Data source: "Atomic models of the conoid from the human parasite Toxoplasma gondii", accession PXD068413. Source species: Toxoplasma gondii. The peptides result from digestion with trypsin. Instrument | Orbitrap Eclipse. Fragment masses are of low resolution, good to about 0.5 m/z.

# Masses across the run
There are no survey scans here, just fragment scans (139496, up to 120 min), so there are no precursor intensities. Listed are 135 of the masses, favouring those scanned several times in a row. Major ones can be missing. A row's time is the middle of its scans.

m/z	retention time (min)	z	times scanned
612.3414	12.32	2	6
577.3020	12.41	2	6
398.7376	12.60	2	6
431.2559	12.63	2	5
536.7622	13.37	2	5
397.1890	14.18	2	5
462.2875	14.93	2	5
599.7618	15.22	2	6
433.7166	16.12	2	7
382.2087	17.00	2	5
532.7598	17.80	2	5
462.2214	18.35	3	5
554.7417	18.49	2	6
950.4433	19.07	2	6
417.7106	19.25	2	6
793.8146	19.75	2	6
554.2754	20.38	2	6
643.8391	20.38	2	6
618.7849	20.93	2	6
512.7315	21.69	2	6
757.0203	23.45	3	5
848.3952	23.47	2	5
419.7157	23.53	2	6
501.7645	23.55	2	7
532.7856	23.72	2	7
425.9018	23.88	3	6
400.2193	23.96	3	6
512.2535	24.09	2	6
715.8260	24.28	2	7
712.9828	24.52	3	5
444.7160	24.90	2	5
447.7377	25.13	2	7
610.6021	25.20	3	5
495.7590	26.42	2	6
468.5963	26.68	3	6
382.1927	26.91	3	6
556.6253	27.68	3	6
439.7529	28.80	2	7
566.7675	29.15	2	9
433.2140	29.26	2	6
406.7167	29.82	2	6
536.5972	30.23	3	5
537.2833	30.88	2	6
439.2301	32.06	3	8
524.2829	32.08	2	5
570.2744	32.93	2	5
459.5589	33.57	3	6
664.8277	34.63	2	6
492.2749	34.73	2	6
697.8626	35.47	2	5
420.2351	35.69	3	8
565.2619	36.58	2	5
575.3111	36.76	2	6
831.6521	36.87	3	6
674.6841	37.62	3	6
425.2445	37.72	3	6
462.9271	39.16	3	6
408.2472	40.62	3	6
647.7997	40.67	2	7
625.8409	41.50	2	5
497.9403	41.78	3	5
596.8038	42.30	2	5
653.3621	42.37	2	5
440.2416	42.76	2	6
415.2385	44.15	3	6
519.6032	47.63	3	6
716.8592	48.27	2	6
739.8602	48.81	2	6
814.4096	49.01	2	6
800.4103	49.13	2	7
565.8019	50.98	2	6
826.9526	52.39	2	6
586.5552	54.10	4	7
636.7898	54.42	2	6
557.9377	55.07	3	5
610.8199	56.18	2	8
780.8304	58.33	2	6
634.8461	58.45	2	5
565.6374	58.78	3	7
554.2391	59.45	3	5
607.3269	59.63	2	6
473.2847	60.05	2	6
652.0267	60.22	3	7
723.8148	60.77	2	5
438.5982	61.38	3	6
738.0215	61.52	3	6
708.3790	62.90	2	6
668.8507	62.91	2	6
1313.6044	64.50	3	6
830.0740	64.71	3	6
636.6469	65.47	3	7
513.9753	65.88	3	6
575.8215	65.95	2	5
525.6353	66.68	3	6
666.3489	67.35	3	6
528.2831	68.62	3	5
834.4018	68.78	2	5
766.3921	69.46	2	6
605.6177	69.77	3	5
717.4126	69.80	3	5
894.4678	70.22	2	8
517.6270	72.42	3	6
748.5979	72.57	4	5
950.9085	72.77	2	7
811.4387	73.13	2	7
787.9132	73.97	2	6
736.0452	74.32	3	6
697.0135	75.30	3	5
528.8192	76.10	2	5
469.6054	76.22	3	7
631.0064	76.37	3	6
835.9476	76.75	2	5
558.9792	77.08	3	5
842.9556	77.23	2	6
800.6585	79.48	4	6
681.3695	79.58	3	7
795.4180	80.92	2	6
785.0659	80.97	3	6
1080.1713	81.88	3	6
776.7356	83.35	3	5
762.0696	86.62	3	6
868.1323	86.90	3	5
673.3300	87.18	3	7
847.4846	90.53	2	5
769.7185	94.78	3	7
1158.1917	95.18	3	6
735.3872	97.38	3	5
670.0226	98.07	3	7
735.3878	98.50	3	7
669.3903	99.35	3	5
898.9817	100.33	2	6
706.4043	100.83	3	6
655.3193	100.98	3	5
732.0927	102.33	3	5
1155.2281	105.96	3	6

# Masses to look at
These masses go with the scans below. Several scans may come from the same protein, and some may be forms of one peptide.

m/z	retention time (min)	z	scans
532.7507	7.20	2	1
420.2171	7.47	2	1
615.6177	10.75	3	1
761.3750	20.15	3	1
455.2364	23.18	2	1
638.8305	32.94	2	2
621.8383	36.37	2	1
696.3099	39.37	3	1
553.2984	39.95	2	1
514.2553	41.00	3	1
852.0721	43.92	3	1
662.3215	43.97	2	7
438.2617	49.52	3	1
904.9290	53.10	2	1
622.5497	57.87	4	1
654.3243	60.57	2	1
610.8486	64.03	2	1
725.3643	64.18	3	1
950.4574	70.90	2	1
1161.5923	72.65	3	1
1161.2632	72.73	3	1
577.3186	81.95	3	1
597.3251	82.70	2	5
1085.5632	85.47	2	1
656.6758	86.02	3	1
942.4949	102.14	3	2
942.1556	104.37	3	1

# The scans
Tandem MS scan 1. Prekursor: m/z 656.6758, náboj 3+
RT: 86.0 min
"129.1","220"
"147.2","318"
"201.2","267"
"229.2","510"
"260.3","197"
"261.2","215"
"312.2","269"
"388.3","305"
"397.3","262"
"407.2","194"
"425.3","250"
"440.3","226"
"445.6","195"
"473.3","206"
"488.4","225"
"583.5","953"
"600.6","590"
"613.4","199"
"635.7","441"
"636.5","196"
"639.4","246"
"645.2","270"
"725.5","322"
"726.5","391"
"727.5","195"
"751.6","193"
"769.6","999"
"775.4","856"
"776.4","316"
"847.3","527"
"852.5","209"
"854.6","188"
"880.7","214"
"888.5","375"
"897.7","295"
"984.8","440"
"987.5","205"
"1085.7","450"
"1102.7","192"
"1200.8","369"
Match: M[Oxidation]QTELRDIITDYLVGGK (very strong, 99%)
Matched peaks:
y1-H2O+ 129.1
y1+ 147.2
y3+ 261.2
b6++ 388.3
b7++ 445.6
y5+ 473.3
y6+ 636.5
y7+ 751.6
b6+ 775.4
b6+ isotope 776.4
y15++ 847.3
y8+ 852.5
b14++ 854.6

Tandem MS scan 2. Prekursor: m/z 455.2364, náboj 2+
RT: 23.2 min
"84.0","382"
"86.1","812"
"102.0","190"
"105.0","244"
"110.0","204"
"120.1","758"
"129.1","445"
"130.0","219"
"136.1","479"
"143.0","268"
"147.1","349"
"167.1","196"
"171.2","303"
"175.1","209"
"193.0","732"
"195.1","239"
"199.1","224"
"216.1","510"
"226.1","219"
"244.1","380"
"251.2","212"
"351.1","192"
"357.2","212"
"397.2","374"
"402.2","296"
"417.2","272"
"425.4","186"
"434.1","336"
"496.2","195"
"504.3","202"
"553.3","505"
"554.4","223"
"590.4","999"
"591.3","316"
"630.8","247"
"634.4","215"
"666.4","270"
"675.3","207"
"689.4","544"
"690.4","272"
Match: NELGVSYK (strong, 90%)
Matched peaks:
Imm-L/I 86.1
y1-H2O+ 129.1
Imm-Y 136.1
y1+ 147.1
a2+ 216.1
b2-H2O+ 226.1
b2+ 244.1
b3+ 357.2
y3+ 397.2
y4+ or b5-NH3+ 496.2
y5+ 553.3
y5+ isotope 554.4
y6+ 666.4

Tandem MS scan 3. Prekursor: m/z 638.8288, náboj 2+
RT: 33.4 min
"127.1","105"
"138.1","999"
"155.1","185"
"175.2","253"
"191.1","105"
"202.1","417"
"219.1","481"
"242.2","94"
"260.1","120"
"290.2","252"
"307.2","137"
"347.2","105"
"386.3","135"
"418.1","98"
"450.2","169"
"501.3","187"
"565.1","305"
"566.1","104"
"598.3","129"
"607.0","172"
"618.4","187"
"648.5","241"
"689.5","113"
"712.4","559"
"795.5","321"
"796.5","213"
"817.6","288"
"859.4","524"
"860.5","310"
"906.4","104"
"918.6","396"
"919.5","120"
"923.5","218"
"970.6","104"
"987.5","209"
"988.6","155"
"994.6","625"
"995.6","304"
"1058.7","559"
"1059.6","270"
Match: GSDVTGAAALASTR (strong, 90%)
Matched peaks:
b2-H2O+ 127.1
y1+ 175.2
b3-H2O+ 242.2
b3+ 260.1
y6+ 618.4
y7+ 689.5
b9-H2O+ 712.4
y9+ 817.6
y10+ 918.6
y10+ isotope 919.5

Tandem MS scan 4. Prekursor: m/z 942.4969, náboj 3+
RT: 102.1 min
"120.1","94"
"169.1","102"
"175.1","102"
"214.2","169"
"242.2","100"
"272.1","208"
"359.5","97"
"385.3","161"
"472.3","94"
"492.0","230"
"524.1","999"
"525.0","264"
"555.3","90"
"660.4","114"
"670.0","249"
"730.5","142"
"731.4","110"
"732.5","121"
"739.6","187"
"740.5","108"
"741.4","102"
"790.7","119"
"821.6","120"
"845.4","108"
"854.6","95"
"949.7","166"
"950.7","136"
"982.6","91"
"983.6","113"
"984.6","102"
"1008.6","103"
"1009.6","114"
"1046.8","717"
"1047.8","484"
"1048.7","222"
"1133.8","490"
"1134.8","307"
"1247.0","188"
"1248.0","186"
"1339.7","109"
Match: QIPAGGPEAGEDDENVLSPPLPLLAVAR (strong, 90%)
Matched peaks:
y1+ 175.1
a2+ 214.2
b2+ 242.2
y10++ 524.1
y14++ 730.5
b8-H2O+ 732.5
y7+ 739.6
y7+ isotope 740.5
b16++ 790.7
b9+ 821.6
y9+ 949.7
y10+ 1046.8
y10+ isotope 1047.8
y11+ 1133.8
y11+ isotope 1134.8
y12+ 1247.0

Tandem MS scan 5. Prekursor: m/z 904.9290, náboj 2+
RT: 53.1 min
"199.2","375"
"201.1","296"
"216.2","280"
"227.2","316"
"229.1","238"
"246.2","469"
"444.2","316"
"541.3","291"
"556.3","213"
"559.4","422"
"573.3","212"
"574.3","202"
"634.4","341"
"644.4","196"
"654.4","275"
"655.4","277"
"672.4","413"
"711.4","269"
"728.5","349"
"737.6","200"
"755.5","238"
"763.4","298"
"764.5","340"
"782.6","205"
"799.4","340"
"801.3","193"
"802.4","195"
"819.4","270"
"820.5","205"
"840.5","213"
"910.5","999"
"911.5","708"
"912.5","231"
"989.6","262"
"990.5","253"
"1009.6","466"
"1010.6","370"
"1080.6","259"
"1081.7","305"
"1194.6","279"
Match: LLSGDQNAVFESGEDAR via the M+1 peak (very strong, 99%)
Matched peaks:
a2+ 199.2
b2+ 227.2
y2-NH3+ 229.1
y2+ 246.2
y6+ 634.4
b7-NH3+ 711.4
b7+ 728.5
y7+ 763.4
y15-H2O++ or b8-NH3+ 782.6
b8+ 799.4
y8+ 910.5
y8+ isotope 911.5
y9+ 1009.6
y9+ isotope 1010.6
y10+ 1080.6
y11+ 1194.6

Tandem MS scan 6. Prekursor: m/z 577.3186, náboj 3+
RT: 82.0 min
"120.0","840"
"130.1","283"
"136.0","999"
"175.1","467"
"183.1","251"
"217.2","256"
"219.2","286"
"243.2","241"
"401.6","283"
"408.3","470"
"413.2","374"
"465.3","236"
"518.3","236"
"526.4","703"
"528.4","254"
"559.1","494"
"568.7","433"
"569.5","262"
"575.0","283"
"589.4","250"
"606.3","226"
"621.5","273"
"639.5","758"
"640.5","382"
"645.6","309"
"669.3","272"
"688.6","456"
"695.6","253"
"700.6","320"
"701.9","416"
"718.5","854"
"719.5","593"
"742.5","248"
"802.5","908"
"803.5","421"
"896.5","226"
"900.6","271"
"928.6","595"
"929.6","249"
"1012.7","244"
Match: GRDFLEPLYLLTHR (very strong, 99%)
Matched peaks:
Imm-F 120.0
Imm-Y 136.0
y1+ 175.1
b7++ 408.3
y3+ 413.2
y4+ 526.4
b5+ 589.4
y5-H2O+ 621.5
y5+ 639.5
y5+ isotope 640.5
b6+ 718.5
y6+ 802.5
y6+ isotope 803.5
b8+ 928.6
b8+ isotope 929.6
y8+ 1012.7

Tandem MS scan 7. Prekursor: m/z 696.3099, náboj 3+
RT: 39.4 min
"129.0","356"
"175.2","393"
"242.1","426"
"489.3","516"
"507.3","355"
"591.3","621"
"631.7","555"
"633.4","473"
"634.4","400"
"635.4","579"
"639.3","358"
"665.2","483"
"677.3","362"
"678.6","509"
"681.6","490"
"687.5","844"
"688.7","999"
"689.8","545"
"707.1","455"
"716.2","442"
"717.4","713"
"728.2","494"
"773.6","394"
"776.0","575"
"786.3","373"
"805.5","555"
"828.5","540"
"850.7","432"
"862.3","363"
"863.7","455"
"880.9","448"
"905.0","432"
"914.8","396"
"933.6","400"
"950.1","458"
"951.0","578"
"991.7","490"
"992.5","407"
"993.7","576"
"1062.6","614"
Match: TSAEC[Carbamidomethyl]EQHYTEVYLNSR (strong, 90%)
Matched peaks:
y1+ 175.2
b6+ 678.6
y7+ 880.9
y14++ 914.8
y15++ 950.1
y16++ 993.7

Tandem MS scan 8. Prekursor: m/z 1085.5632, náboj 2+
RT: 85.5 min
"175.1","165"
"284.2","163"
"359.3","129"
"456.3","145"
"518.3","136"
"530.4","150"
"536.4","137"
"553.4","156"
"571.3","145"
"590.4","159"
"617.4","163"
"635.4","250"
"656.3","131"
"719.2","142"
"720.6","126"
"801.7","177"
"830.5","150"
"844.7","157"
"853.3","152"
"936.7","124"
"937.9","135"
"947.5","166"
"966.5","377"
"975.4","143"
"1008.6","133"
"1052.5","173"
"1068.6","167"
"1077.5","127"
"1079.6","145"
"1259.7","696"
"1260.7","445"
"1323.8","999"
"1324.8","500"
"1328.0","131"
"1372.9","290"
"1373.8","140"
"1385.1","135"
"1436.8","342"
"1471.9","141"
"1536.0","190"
Match: YLSTAVVLPM[Oxidation]LPSSNTASFR (strong, 90%)
Matched peaks:
y1+ 175.1
b5-H2O+ 518.3
b5+ 536.4
b6-H2O+ 617.4
b6+ 635.4
y13++ 719.2
y16-H2O++ 844.7
y18++ 947.5
y9+ 966.5
prec-NH3++ 1077.5
y10+ 1079.6
y12+ 1323.8
y12+ isotope 1324.8
y13+ 1436.8
y14+ 1536.0

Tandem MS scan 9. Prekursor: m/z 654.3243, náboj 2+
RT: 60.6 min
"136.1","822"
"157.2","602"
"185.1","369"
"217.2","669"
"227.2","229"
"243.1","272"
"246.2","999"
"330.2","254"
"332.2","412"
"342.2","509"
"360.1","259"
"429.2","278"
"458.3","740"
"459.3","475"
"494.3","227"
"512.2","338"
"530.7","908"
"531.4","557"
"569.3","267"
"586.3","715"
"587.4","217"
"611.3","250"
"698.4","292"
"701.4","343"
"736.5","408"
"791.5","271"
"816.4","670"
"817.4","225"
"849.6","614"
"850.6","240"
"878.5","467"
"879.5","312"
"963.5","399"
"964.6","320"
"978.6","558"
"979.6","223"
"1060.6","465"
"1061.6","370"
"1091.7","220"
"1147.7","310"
Match: TDLELTEEMVK (very strong, 99%)
Matched peaks:
b2+ 217.2
y2+ 246.2
b3+ 330.2
y6+ 736.5
y7+ 849.6
y7+ isotope 850.6
y8+ 978.6
y8+ isotope 979.6
y9+ 1091.7

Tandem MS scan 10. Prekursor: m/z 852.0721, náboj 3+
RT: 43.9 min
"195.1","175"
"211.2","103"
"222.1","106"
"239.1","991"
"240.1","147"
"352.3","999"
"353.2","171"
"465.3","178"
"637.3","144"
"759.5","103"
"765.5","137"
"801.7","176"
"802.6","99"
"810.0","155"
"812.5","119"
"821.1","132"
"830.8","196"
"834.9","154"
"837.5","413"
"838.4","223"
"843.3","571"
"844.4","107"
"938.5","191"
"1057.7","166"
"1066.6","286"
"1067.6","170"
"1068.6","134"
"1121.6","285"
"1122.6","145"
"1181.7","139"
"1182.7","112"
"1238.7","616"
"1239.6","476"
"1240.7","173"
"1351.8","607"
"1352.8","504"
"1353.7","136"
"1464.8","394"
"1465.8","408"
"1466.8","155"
Match: KGAESVNEGLTISM[Oxidation]PVNEETGM[Oxidation]TK (weak, 60%)
Matched peaks:
b3-H2O+ 239.1
y10+ 1121.6
y10+ isotope 1122.6
b12-H2O+ 1181.7
b12-H2O+ isotope 1182.7

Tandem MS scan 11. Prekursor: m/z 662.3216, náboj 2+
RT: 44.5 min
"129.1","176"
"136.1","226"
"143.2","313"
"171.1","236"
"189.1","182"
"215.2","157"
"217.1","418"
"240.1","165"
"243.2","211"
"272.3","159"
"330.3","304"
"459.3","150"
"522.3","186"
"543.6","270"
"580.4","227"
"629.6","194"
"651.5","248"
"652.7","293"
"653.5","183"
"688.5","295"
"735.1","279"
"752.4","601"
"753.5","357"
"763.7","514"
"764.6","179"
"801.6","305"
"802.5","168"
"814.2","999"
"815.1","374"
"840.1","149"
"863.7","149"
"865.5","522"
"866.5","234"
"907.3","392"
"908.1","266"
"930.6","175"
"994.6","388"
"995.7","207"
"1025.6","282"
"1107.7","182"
Against scan 9, the neutral mass is about 15.99 Da heavier. The peaks in common include that scan's b2+ and b3+. Moved by the same mass: scan 9's y6+ to 752.4, y7+ to 865.5, y8+ to 994.6, y9+ to 1107.7.
Match: TDLELTEEM[Oxidation]VK (very strong, 99%)
Matched peaks:
a2+ 189.1
b2+ 217.1
b3+ 330.3
b4+ 459.3
y4+ 522.3
y5+ 651.5
y6+ 752.4
y6+ isotope 753.5
b7+ 802.5
y7+ 865.5
y7+ isotope 866.5
y8+ 994.6
y8+ isotope 995.7
y9+ 1107.7

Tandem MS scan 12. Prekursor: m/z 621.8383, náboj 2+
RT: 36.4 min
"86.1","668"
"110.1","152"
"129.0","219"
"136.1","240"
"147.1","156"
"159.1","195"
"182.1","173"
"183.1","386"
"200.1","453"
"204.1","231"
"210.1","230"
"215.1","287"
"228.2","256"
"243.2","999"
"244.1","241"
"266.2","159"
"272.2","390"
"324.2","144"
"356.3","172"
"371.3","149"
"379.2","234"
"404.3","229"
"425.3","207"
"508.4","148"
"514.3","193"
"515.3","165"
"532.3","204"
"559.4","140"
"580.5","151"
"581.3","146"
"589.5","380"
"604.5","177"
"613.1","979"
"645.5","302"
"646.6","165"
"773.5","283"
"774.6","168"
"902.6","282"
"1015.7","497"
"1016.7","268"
Match: QVLEQLQAEGK (very strong, 99%)
Matched peaks:
Imm-L/I 86.1
y1+ 147.1
a2+ 200.1
y2+ 204.1
b2-H2O+ 210.1
b2+ 228.2
b3-NH3+ 324.2
y4+ 404.3
y9++ 508.4
y5-H2O+ 514.3
y5+ 532.3
b5-H2O+ 580.5
prec-H2O++ 613.1
y6+ 645.5
y6+ isotope 646.6
y7+ 773.5
y7+ isotope 774.6
y8+ 902.6
y9+ 1015.7
y9+ isotope 1016.7

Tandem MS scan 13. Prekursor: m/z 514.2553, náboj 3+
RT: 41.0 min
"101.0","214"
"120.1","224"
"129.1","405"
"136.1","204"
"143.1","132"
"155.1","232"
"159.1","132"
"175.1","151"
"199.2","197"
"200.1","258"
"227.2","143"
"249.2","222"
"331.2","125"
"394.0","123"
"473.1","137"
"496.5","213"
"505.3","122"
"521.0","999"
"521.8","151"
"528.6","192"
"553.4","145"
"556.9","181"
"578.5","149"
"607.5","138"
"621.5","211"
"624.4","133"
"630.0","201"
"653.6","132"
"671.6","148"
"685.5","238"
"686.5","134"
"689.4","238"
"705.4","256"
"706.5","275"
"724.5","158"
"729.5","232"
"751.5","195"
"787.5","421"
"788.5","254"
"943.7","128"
Match: GAAADDPGVYAHLAGR (very strong, 99%)
Matched peaks:
a2+ 101.0
b2+ 129.1
Imm-Y 136.1
y1+ 175.1
b3+ 200.1
y10++ 521.0
y5+ 553.4
y11++ 578.5
y6+ 624.4
y13++ 671.6
y7+ 787.5
y7+ isotope 788.5
y9+ 943.7

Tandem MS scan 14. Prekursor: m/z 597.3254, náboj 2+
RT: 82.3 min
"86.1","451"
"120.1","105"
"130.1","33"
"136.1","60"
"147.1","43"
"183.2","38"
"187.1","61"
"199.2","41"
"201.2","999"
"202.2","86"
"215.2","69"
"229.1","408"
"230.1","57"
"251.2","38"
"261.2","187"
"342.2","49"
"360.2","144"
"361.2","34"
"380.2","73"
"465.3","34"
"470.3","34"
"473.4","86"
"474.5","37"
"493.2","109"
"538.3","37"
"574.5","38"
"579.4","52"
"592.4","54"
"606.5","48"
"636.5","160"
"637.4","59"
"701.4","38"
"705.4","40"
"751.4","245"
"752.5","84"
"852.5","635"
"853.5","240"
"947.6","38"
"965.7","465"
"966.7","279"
Against scan 1, the neutral mass is about 774.37 Da lighter. Recurring here: scan 1's y1+, y3+, y5+, y6+, y7+ and y8+.
Match: DIITDYLVGGK (very strong, 99%)
Matched peaks:
Imm-L/I 86.1
y1-NH3+ 130.1
Imm-Y 136.1
y1+ 147.1
y2-NH3+ 187.1
a2+ 201.2
b2+ 229.1
y3+ 261.2
y4+ 360.2
y4+ isotope 361.2
y5+ 473.4
y5+ isotope 474.5
y6+ 636.5
y6+ isotope 637.4
y7+ 751.4
y7+ isotope 752.5
y8+ 852.5
y8+ isotope 853.5
y9-H2O+ 947.6
y9+ 965.7
y9+ isotope 966.7

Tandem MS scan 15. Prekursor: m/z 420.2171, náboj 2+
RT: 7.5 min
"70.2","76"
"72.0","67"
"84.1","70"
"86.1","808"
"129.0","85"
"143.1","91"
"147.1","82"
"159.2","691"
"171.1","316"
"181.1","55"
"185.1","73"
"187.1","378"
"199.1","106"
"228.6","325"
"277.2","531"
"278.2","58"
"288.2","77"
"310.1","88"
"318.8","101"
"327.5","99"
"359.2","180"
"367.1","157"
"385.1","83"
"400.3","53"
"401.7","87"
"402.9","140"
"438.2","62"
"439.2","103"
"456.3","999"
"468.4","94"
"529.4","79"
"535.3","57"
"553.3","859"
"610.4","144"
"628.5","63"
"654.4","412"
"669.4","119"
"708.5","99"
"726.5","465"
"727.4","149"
Match: LGSNTGYK (very strong, 99%)
Matched peaks:
y1-H2O+ 129.0
a2+ 143.1
y1+ 147.1
b2+ 171.1
y2+ 310.1
y3+ 367.1
b5-NH3+ 456.3
y4+ 468.4
y6+ 669.4
y7-H2O+ 708.5
y7+ 726.5
y7+ isotope 727.4

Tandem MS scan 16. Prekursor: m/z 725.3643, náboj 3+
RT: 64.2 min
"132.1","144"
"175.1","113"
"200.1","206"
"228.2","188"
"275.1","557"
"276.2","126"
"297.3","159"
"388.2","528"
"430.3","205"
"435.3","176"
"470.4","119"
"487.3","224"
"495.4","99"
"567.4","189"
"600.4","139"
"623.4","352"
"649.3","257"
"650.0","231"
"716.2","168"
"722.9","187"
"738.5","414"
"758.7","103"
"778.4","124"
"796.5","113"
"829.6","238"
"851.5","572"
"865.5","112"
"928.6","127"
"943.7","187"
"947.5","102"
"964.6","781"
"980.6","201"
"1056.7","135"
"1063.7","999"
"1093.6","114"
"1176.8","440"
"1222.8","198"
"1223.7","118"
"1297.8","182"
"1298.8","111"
Match: AGPTQGFAFPGSQVYVHPASR (very strong, 99%)
Matched peaks:
y1+ 175.1
b5++ 228.2
y4+ 430.3
b6-NH3+ 495.4
y5+ 567.4
y12++ or y6-NH3+ 649.3
y13++ 722.9
y14++ 758.7
y7+ 829.6
y16-H2O++ 851.5
y8+ 928.6
y9+ 1056.7
y12+ 1297.8
y12+ isotope 1298.8

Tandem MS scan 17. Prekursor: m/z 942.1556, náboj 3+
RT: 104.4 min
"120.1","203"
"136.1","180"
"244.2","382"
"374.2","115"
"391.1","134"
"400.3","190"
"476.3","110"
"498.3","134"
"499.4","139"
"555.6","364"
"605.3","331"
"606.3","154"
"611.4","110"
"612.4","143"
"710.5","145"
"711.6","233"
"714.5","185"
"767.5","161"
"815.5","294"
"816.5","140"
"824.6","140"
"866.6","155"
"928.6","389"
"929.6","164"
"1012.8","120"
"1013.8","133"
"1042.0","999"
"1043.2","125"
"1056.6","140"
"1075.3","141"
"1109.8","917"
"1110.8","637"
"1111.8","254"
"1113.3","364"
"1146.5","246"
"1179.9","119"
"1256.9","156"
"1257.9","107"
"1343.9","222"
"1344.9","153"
Match: LSQM[Oxidation]EPLLQM[Oxidation]DYSFPSTIVLVGVPK (very strong, 99%)
Matched peaks:
Imm-F 120.1
Imm-Y 136.1
y2+ 244.2
y4+ 400.3
b4+ 476.3
y5+ 499.4
y11++ 555.6
b5+ 605.3
b5+ isotope 606.3
y6+ 612.4
y7+ 711.6
b7+ 815.5
b7+ isotope 816.5
y8+ 824.6
b8+ 928.6
b8+ isotope 929.6
y10+ 1012.8
b9+ 1056.6
y11+ 1109.8
y12+ 1256.9
y12+ isotope 1257.9
y13+ 1343.9
y13+ isotope 1344.9

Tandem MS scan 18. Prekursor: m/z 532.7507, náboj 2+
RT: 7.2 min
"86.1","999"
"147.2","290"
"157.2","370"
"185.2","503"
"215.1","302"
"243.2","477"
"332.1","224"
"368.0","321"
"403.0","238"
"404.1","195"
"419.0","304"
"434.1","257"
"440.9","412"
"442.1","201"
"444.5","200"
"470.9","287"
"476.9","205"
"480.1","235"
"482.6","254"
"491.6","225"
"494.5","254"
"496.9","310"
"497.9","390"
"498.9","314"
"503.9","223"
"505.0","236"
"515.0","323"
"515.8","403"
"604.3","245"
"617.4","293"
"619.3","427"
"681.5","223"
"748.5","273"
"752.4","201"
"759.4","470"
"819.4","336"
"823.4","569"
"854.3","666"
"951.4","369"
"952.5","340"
Match: LAEM[Oxidation]EEAQK (weak, 40%)
Matched peaks:
y1+ 147.2
a2+ 157.2
b2+ 185.2
y7++ 440.9
y5+ 604.3
y8+ 951.4

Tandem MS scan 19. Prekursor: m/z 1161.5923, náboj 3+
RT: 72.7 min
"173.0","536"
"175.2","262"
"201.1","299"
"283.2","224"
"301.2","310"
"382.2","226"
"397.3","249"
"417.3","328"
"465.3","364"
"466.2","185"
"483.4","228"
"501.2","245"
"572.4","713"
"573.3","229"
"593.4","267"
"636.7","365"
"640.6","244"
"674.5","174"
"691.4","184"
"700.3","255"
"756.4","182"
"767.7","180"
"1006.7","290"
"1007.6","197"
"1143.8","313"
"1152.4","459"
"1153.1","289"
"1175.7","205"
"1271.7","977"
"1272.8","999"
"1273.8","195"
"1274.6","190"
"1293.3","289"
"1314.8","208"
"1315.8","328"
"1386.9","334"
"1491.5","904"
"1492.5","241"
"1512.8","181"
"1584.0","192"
Match: TVAGATPGIEPVYNTVN[Deamidated]GGVALQPSSGYAHPAVSAK via the M+1 peak (weak, 45%); or TVAGATPGIEPVYN[Deamidated]TVNGGVALQPSSGYAHPAVSAK via the M+1 peak (very weak, 10%)
Matched peaks (best match):
a2+ 173.0
b2+ 201.1
a4+ 301.2
b5-H2O+ 382.2
b6-H2O+ 483.4
b6+ 501.2
y6+ 572.4
y6+ isotope 573.3
y13++ 636.7
y7-H2O+ 691.4
y14++ 700.3
y13+ 1271.7
y26++ 1293.3
b29++ 1386.9
y30++ 1491.5
y15+ 1512.8
y16+ 1584.0

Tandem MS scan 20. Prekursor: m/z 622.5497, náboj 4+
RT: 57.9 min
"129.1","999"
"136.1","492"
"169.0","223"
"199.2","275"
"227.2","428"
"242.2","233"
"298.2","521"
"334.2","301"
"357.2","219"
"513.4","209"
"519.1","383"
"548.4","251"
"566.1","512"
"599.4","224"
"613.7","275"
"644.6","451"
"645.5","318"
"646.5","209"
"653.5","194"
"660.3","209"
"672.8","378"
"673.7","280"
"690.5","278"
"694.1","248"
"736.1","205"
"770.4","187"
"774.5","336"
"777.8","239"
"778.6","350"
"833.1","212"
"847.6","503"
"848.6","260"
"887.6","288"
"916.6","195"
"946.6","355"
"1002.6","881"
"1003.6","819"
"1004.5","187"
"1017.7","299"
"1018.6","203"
Match: KEALAEQYPIGADVSDDHPEFR (strong, 90%)
Matched peaks:
Imm-Y 136.1
b5+ 513.4
y14+++ 519.1
y4+ 548.4
y11++ 644.6
y12++ 672.8
b13++ 694.1
b7+ 770.4
y14++ or b15-H2O++ 777.8
y8+ 1002.6

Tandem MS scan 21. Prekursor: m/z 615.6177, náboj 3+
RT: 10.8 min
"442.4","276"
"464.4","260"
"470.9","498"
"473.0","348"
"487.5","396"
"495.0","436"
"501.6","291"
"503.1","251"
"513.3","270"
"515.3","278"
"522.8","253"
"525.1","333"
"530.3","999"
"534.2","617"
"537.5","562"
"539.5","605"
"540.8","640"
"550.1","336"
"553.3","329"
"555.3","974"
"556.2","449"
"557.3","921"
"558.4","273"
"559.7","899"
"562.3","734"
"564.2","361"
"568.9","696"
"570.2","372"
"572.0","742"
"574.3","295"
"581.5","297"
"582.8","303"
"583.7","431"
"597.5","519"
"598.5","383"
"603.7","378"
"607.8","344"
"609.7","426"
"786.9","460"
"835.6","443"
Match: GHGHAHPSSTGSASTPNSR (strong, 90%)
Matched peaks:
b12++ 557.3
y5+ 574.3
prec-H2O+++ 609.7

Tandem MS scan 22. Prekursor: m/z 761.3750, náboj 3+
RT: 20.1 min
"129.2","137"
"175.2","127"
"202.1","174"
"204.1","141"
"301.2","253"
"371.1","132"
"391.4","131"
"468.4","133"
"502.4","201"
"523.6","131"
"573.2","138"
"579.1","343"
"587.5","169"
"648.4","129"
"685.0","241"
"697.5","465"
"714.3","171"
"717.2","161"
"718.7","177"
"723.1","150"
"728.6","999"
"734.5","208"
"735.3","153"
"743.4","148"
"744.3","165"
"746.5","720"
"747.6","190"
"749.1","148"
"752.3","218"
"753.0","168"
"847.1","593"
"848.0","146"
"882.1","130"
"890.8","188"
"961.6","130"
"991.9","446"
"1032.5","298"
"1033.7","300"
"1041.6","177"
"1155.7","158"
Match: NSVTTSPGAHQAVASQPSGSVGSR (strong, 90%)
Matched peaks:
y1+ 175.2
b2+ 202.1
b3+ 301.2
b6-NH3+ 573.2
y15++ 734.5
b8+ 744.3
y8+ 746.5
y8+ isotope 747.6
y18++ 847.1
y19++ 890.8
y10+ 961.6
y21++ 991.9
y11+ 1032.5

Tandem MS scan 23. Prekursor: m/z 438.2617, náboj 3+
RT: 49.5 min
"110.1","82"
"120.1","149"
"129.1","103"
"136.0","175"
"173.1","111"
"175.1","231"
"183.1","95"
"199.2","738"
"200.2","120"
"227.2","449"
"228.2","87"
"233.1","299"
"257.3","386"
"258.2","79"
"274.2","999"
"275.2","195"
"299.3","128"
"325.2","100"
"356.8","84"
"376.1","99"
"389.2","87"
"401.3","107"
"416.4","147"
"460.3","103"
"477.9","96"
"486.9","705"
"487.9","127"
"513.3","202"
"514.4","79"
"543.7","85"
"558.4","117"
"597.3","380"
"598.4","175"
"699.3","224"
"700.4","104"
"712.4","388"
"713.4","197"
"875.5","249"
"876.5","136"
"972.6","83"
Match: none found

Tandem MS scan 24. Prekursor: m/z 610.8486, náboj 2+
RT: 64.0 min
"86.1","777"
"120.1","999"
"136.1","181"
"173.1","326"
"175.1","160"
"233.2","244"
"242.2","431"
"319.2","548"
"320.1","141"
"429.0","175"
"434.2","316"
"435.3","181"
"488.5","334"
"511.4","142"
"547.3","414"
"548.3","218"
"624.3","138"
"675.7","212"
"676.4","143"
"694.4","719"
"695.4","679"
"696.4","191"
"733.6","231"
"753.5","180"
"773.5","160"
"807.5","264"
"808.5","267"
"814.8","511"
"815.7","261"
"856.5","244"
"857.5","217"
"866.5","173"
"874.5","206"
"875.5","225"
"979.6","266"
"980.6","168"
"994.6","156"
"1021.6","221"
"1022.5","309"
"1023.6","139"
Match: LQIIEIYNSK (very strong, 99%)
Matched peaks:
Imm-Y 136.1
b2+ 242.2
y7++ 434.2
y4+ 511.4
y5+ 624.3
y6+ 753.5
b7-NH3+ 856.5
y7+ 866.5
y8+ 979.6
y8+ isotope 980.6

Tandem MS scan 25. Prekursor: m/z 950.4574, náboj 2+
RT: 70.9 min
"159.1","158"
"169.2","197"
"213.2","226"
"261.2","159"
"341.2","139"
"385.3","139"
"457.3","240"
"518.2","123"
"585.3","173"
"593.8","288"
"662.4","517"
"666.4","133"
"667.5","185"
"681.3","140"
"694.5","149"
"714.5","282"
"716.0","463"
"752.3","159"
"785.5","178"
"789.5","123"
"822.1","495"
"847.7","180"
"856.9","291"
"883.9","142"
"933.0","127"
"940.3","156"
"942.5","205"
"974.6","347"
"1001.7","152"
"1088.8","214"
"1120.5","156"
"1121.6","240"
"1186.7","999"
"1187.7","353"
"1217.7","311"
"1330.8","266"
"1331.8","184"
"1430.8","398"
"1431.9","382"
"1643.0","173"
Match: SAVPDPFPDAQIPSSESR (strong, 90%)
Matched peaks:
b2+ 159.1
y11++ 593.8
y6+ 662.4
y12++ 667.5
b7+ 714.5
y13++ 716.0
y15++ 822.1
y9+ 974.6
y11+ 1186.7
y11+ isotope 1187.7
y13+ 1430.8
y13+ isotope 1431.9
y15+ 1643.0

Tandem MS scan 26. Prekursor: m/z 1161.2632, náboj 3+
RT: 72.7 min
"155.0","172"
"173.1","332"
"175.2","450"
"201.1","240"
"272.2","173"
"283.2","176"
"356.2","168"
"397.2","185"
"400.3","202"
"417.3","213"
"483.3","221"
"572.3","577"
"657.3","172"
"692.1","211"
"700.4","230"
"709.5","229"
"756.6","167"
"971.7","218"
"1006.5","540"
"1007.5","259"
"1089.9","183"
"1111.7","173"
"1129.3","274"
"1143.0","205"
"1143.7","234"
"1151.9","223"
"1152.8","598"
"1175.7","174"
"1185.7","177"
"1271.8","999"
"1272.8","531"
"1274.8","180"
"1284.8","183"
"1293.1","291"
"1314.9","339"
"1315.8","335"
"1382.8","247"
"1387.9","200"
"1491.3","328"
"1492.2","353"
Match: TVAGATPGIEPVYNTVN[Deamidated]GGVALQPSSGYAHPAVSAK (weak, 50%); or TVAGATPGIEPVYNTVNGGVALQPSSGYAHPAVSAK via the M+1 peak (very weak, 15%); or TVAGATPGIEPVYN[Deamidated]TVNGGVALQPSSGYAHPAVSAK (very weak, 10%)
Matched peaks (best match):
a2+ 173.1
b2+ 201.1
b3+ 272.2
b5+ 400.3
b6-H2O+ 483.3
y6+ 572.3
y14++ 700.4
y7+ 709.5
y21++ 1006.5
y13+ 1271.8
y13+ isotope 1272.8
y26++ 1293.1
y14-NH3+ 1382.8
y30++ 1491.3

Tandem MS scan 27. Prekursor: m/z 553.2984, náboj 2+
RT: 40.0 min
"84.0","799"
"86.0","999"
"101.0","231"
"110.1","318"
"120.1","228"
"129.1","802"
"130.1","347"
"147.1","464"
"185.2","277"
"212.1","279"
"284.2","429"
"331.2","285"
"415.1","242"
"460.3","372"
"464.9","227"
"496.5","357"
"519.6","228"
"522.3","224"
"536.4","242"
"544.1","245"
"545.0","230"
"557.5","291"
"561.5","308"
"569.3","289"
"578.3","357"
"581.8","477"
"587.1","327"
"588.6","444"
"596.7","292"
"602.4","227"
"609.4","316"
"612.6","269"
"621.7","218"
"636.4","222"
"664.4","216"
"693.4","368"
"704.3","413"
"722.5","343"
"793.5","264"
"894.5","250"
Match: NPTALVEAYK (very strong, 99%)
Matched peaks:
Imm-L/I 86.0
y1-H2O+ 129.1
y1+ 147.1
b2+ 212.1
y9++ 496.5
y5+ 609.4
y6+ 722.5
y7+ 793.5
y8+ 894.5

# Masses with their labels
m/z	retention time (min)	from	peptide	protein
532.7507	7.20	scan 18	LAEM[Oxidation]EEAQK (only a guess)	ADA2-A transcriptional co-activator SAGA component (A0A125YNL9), if the peptide is right
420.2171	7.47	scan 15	LGSNTGYK	Eukaryotic translation initiation factor 3 subunit B (A0A125YS99)
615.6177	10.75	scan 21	GHGHAHPSSTGSASTPNSR	Uncharacterized protein (S8EZP4)
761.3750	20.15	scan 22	NSVTTSPGAHQAVASQPSGSVGSR	Uncharacterized protein (S8EZP4)
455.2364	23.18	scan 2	NELGVSYK	Importin-beta N-terminal domain-containing protein (S8G5F5)
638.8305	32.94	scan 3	GSDVTGAAALASTR	Uncharacterized protein (S8EZP4)
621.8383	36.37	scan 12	QVLEQLQAEGK	UMP-CMP kinase (A0A125YI06)
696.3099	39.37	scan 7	TSAEC[Carbamidomethyl]EQHYTEVYLNSR	ADA2-A transcriptional co-activator SAGA component (A0A125YNL9)
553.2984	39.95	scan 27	NPTALVEAYK	Importin-beta N-terminal domain-containing protein (S8G5F5)
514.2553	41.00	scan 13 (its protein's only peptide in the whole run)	GAAADDPGVYAHLAGR	Transmembrane protein (A0A125YMP7) (rests on one peptide)
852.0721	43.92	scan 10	KGAESVNEGLTISM[Oxidation]PVNEETGM[Oxidation]TK (uncertain)	Eukaryotic translation initiation factor 3 subunit B (A0A125YS99), if the peptide is right
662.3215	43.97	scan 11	TDLELTEEM[Oxidation]VK	Uncharacterized protein (A0A125YGW7)
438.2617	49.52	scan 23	unknown	-
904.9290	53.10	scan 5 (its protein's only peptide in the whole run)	LLSGDQNAVFESGEDAR via the M+1 peak	Transmembrane protein (A0A125YMP7) (rests on one peptide)
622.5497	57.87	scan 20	KEALAEQYPIGADVSDDHPEFR	N-acetylgalactosaminide beta-1,3-galactosyltransferase (S8FAQ9)
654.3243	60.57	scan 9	TDLELTEEMVK	Uncharacterized protein (A0A125YGW7)
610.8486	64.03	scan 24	LQIIEIYNSK	ADA2-A transcriptional co-activator SAGA component (A0A125YNL9)
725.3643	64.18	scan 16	AGPTQGFAFPGSQVYVHPASR	ADA2-A transcriptional co-activator SAGA component (A0A125YNL9)
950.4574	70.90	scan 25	SAVPDPFPDAQIPSSESR	Transmembrane protein (A0A125YQW4)
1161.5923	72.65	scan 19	TVAGATPGIEPVYNTVN[Deamidated]GGVALQPSSGYAHPAVSAK via the M+1 peak (only a guess)	ADA2-A transcriptional co-activator SAGA component (A0A125YNL9), if the peptide is right
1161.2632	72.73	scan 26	TVAGATPGIEPVYNTVN[Deamidated]GGVALQPSSGYAHPAVSAK (uncertain)	ADA2-A transcriptional co-activator SAGA component (A0A125YNL9), if the peptide is right
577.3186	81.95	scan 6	GRDFLEPLYLLTHR	Importin-beta N-terminal domain-containing protein (S8G5F5)
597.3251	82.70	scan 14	DIITDYLVGGK	Uncharacterized protein (A0A125YGW7)
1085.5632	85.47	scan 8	YLSTAVVLPM[Oxidation]LPSSNTASFR	Eukaryotic translation initiation factor 3 subunit B (A0A125YS99)
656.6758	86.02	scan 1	M[Oxidation]QTELRDIITDYLVGGK	Uncharacterized protein (A0A125YGW7)
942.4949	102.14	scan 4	QIPAGGPEAGEDDENVLSPPLPLLAVAR	Uncharacterized protein (S8EZP4)
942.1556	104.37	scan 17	LSQM[Oxidation]EPLLQM[Oxidation]DYSFPSTIVLVGVPK	Eukaryotic translation initiation factor 3 subunit B (A0A125YS99)

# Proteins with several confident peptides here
- Scans 1, 9, 11 and 14: 3 peptides of Uncharacterized protein (TGME49_297810, A0A125YGW7). These scans cover residues 217-227 and 234-250 of its 266 residues.
- Scans 2, 6 and 27: 3 peptides of Importin-beta N-terminal domain-containing protein (TGME49_223540, S8G5F5). These scans cover residues 441-454, 543-552 and 790-797 of its 1095 residues.
- Scans 3, 4, 21 and 22: 4 peptides of Uncharacterized protein (TGME49_232800, S8EZP4). These scans cover residues 275-298, 440-458, 538-551 and 1191-1218 of its 1503 residues.
- Scans 5 and 13: 2 peptides of Transmembrane protein (TGME49_250040, A0A125YMP7). These scans cover residues 145-160 and 173-189 of its 263 residues.
- Scans 7, 16 and 24: 3 peptides of ADA2-A transcriptional co-activator SAGA component (TGME49_217050, A0A125YNL9). These scans cover residues 273-293, 626-642 and 761-770 of its 1203 residues. Scans 18, 19 and 26 may belong here too.
- Scans 8, 15 and 17: 3 peptides of Eukaryotic translation initiation factor 3 subunit B (TGME49_222860, A0A125YS99). These scans cover residues 43-67 and 602-629 of its 756 residues. Scan 10 may belong here too.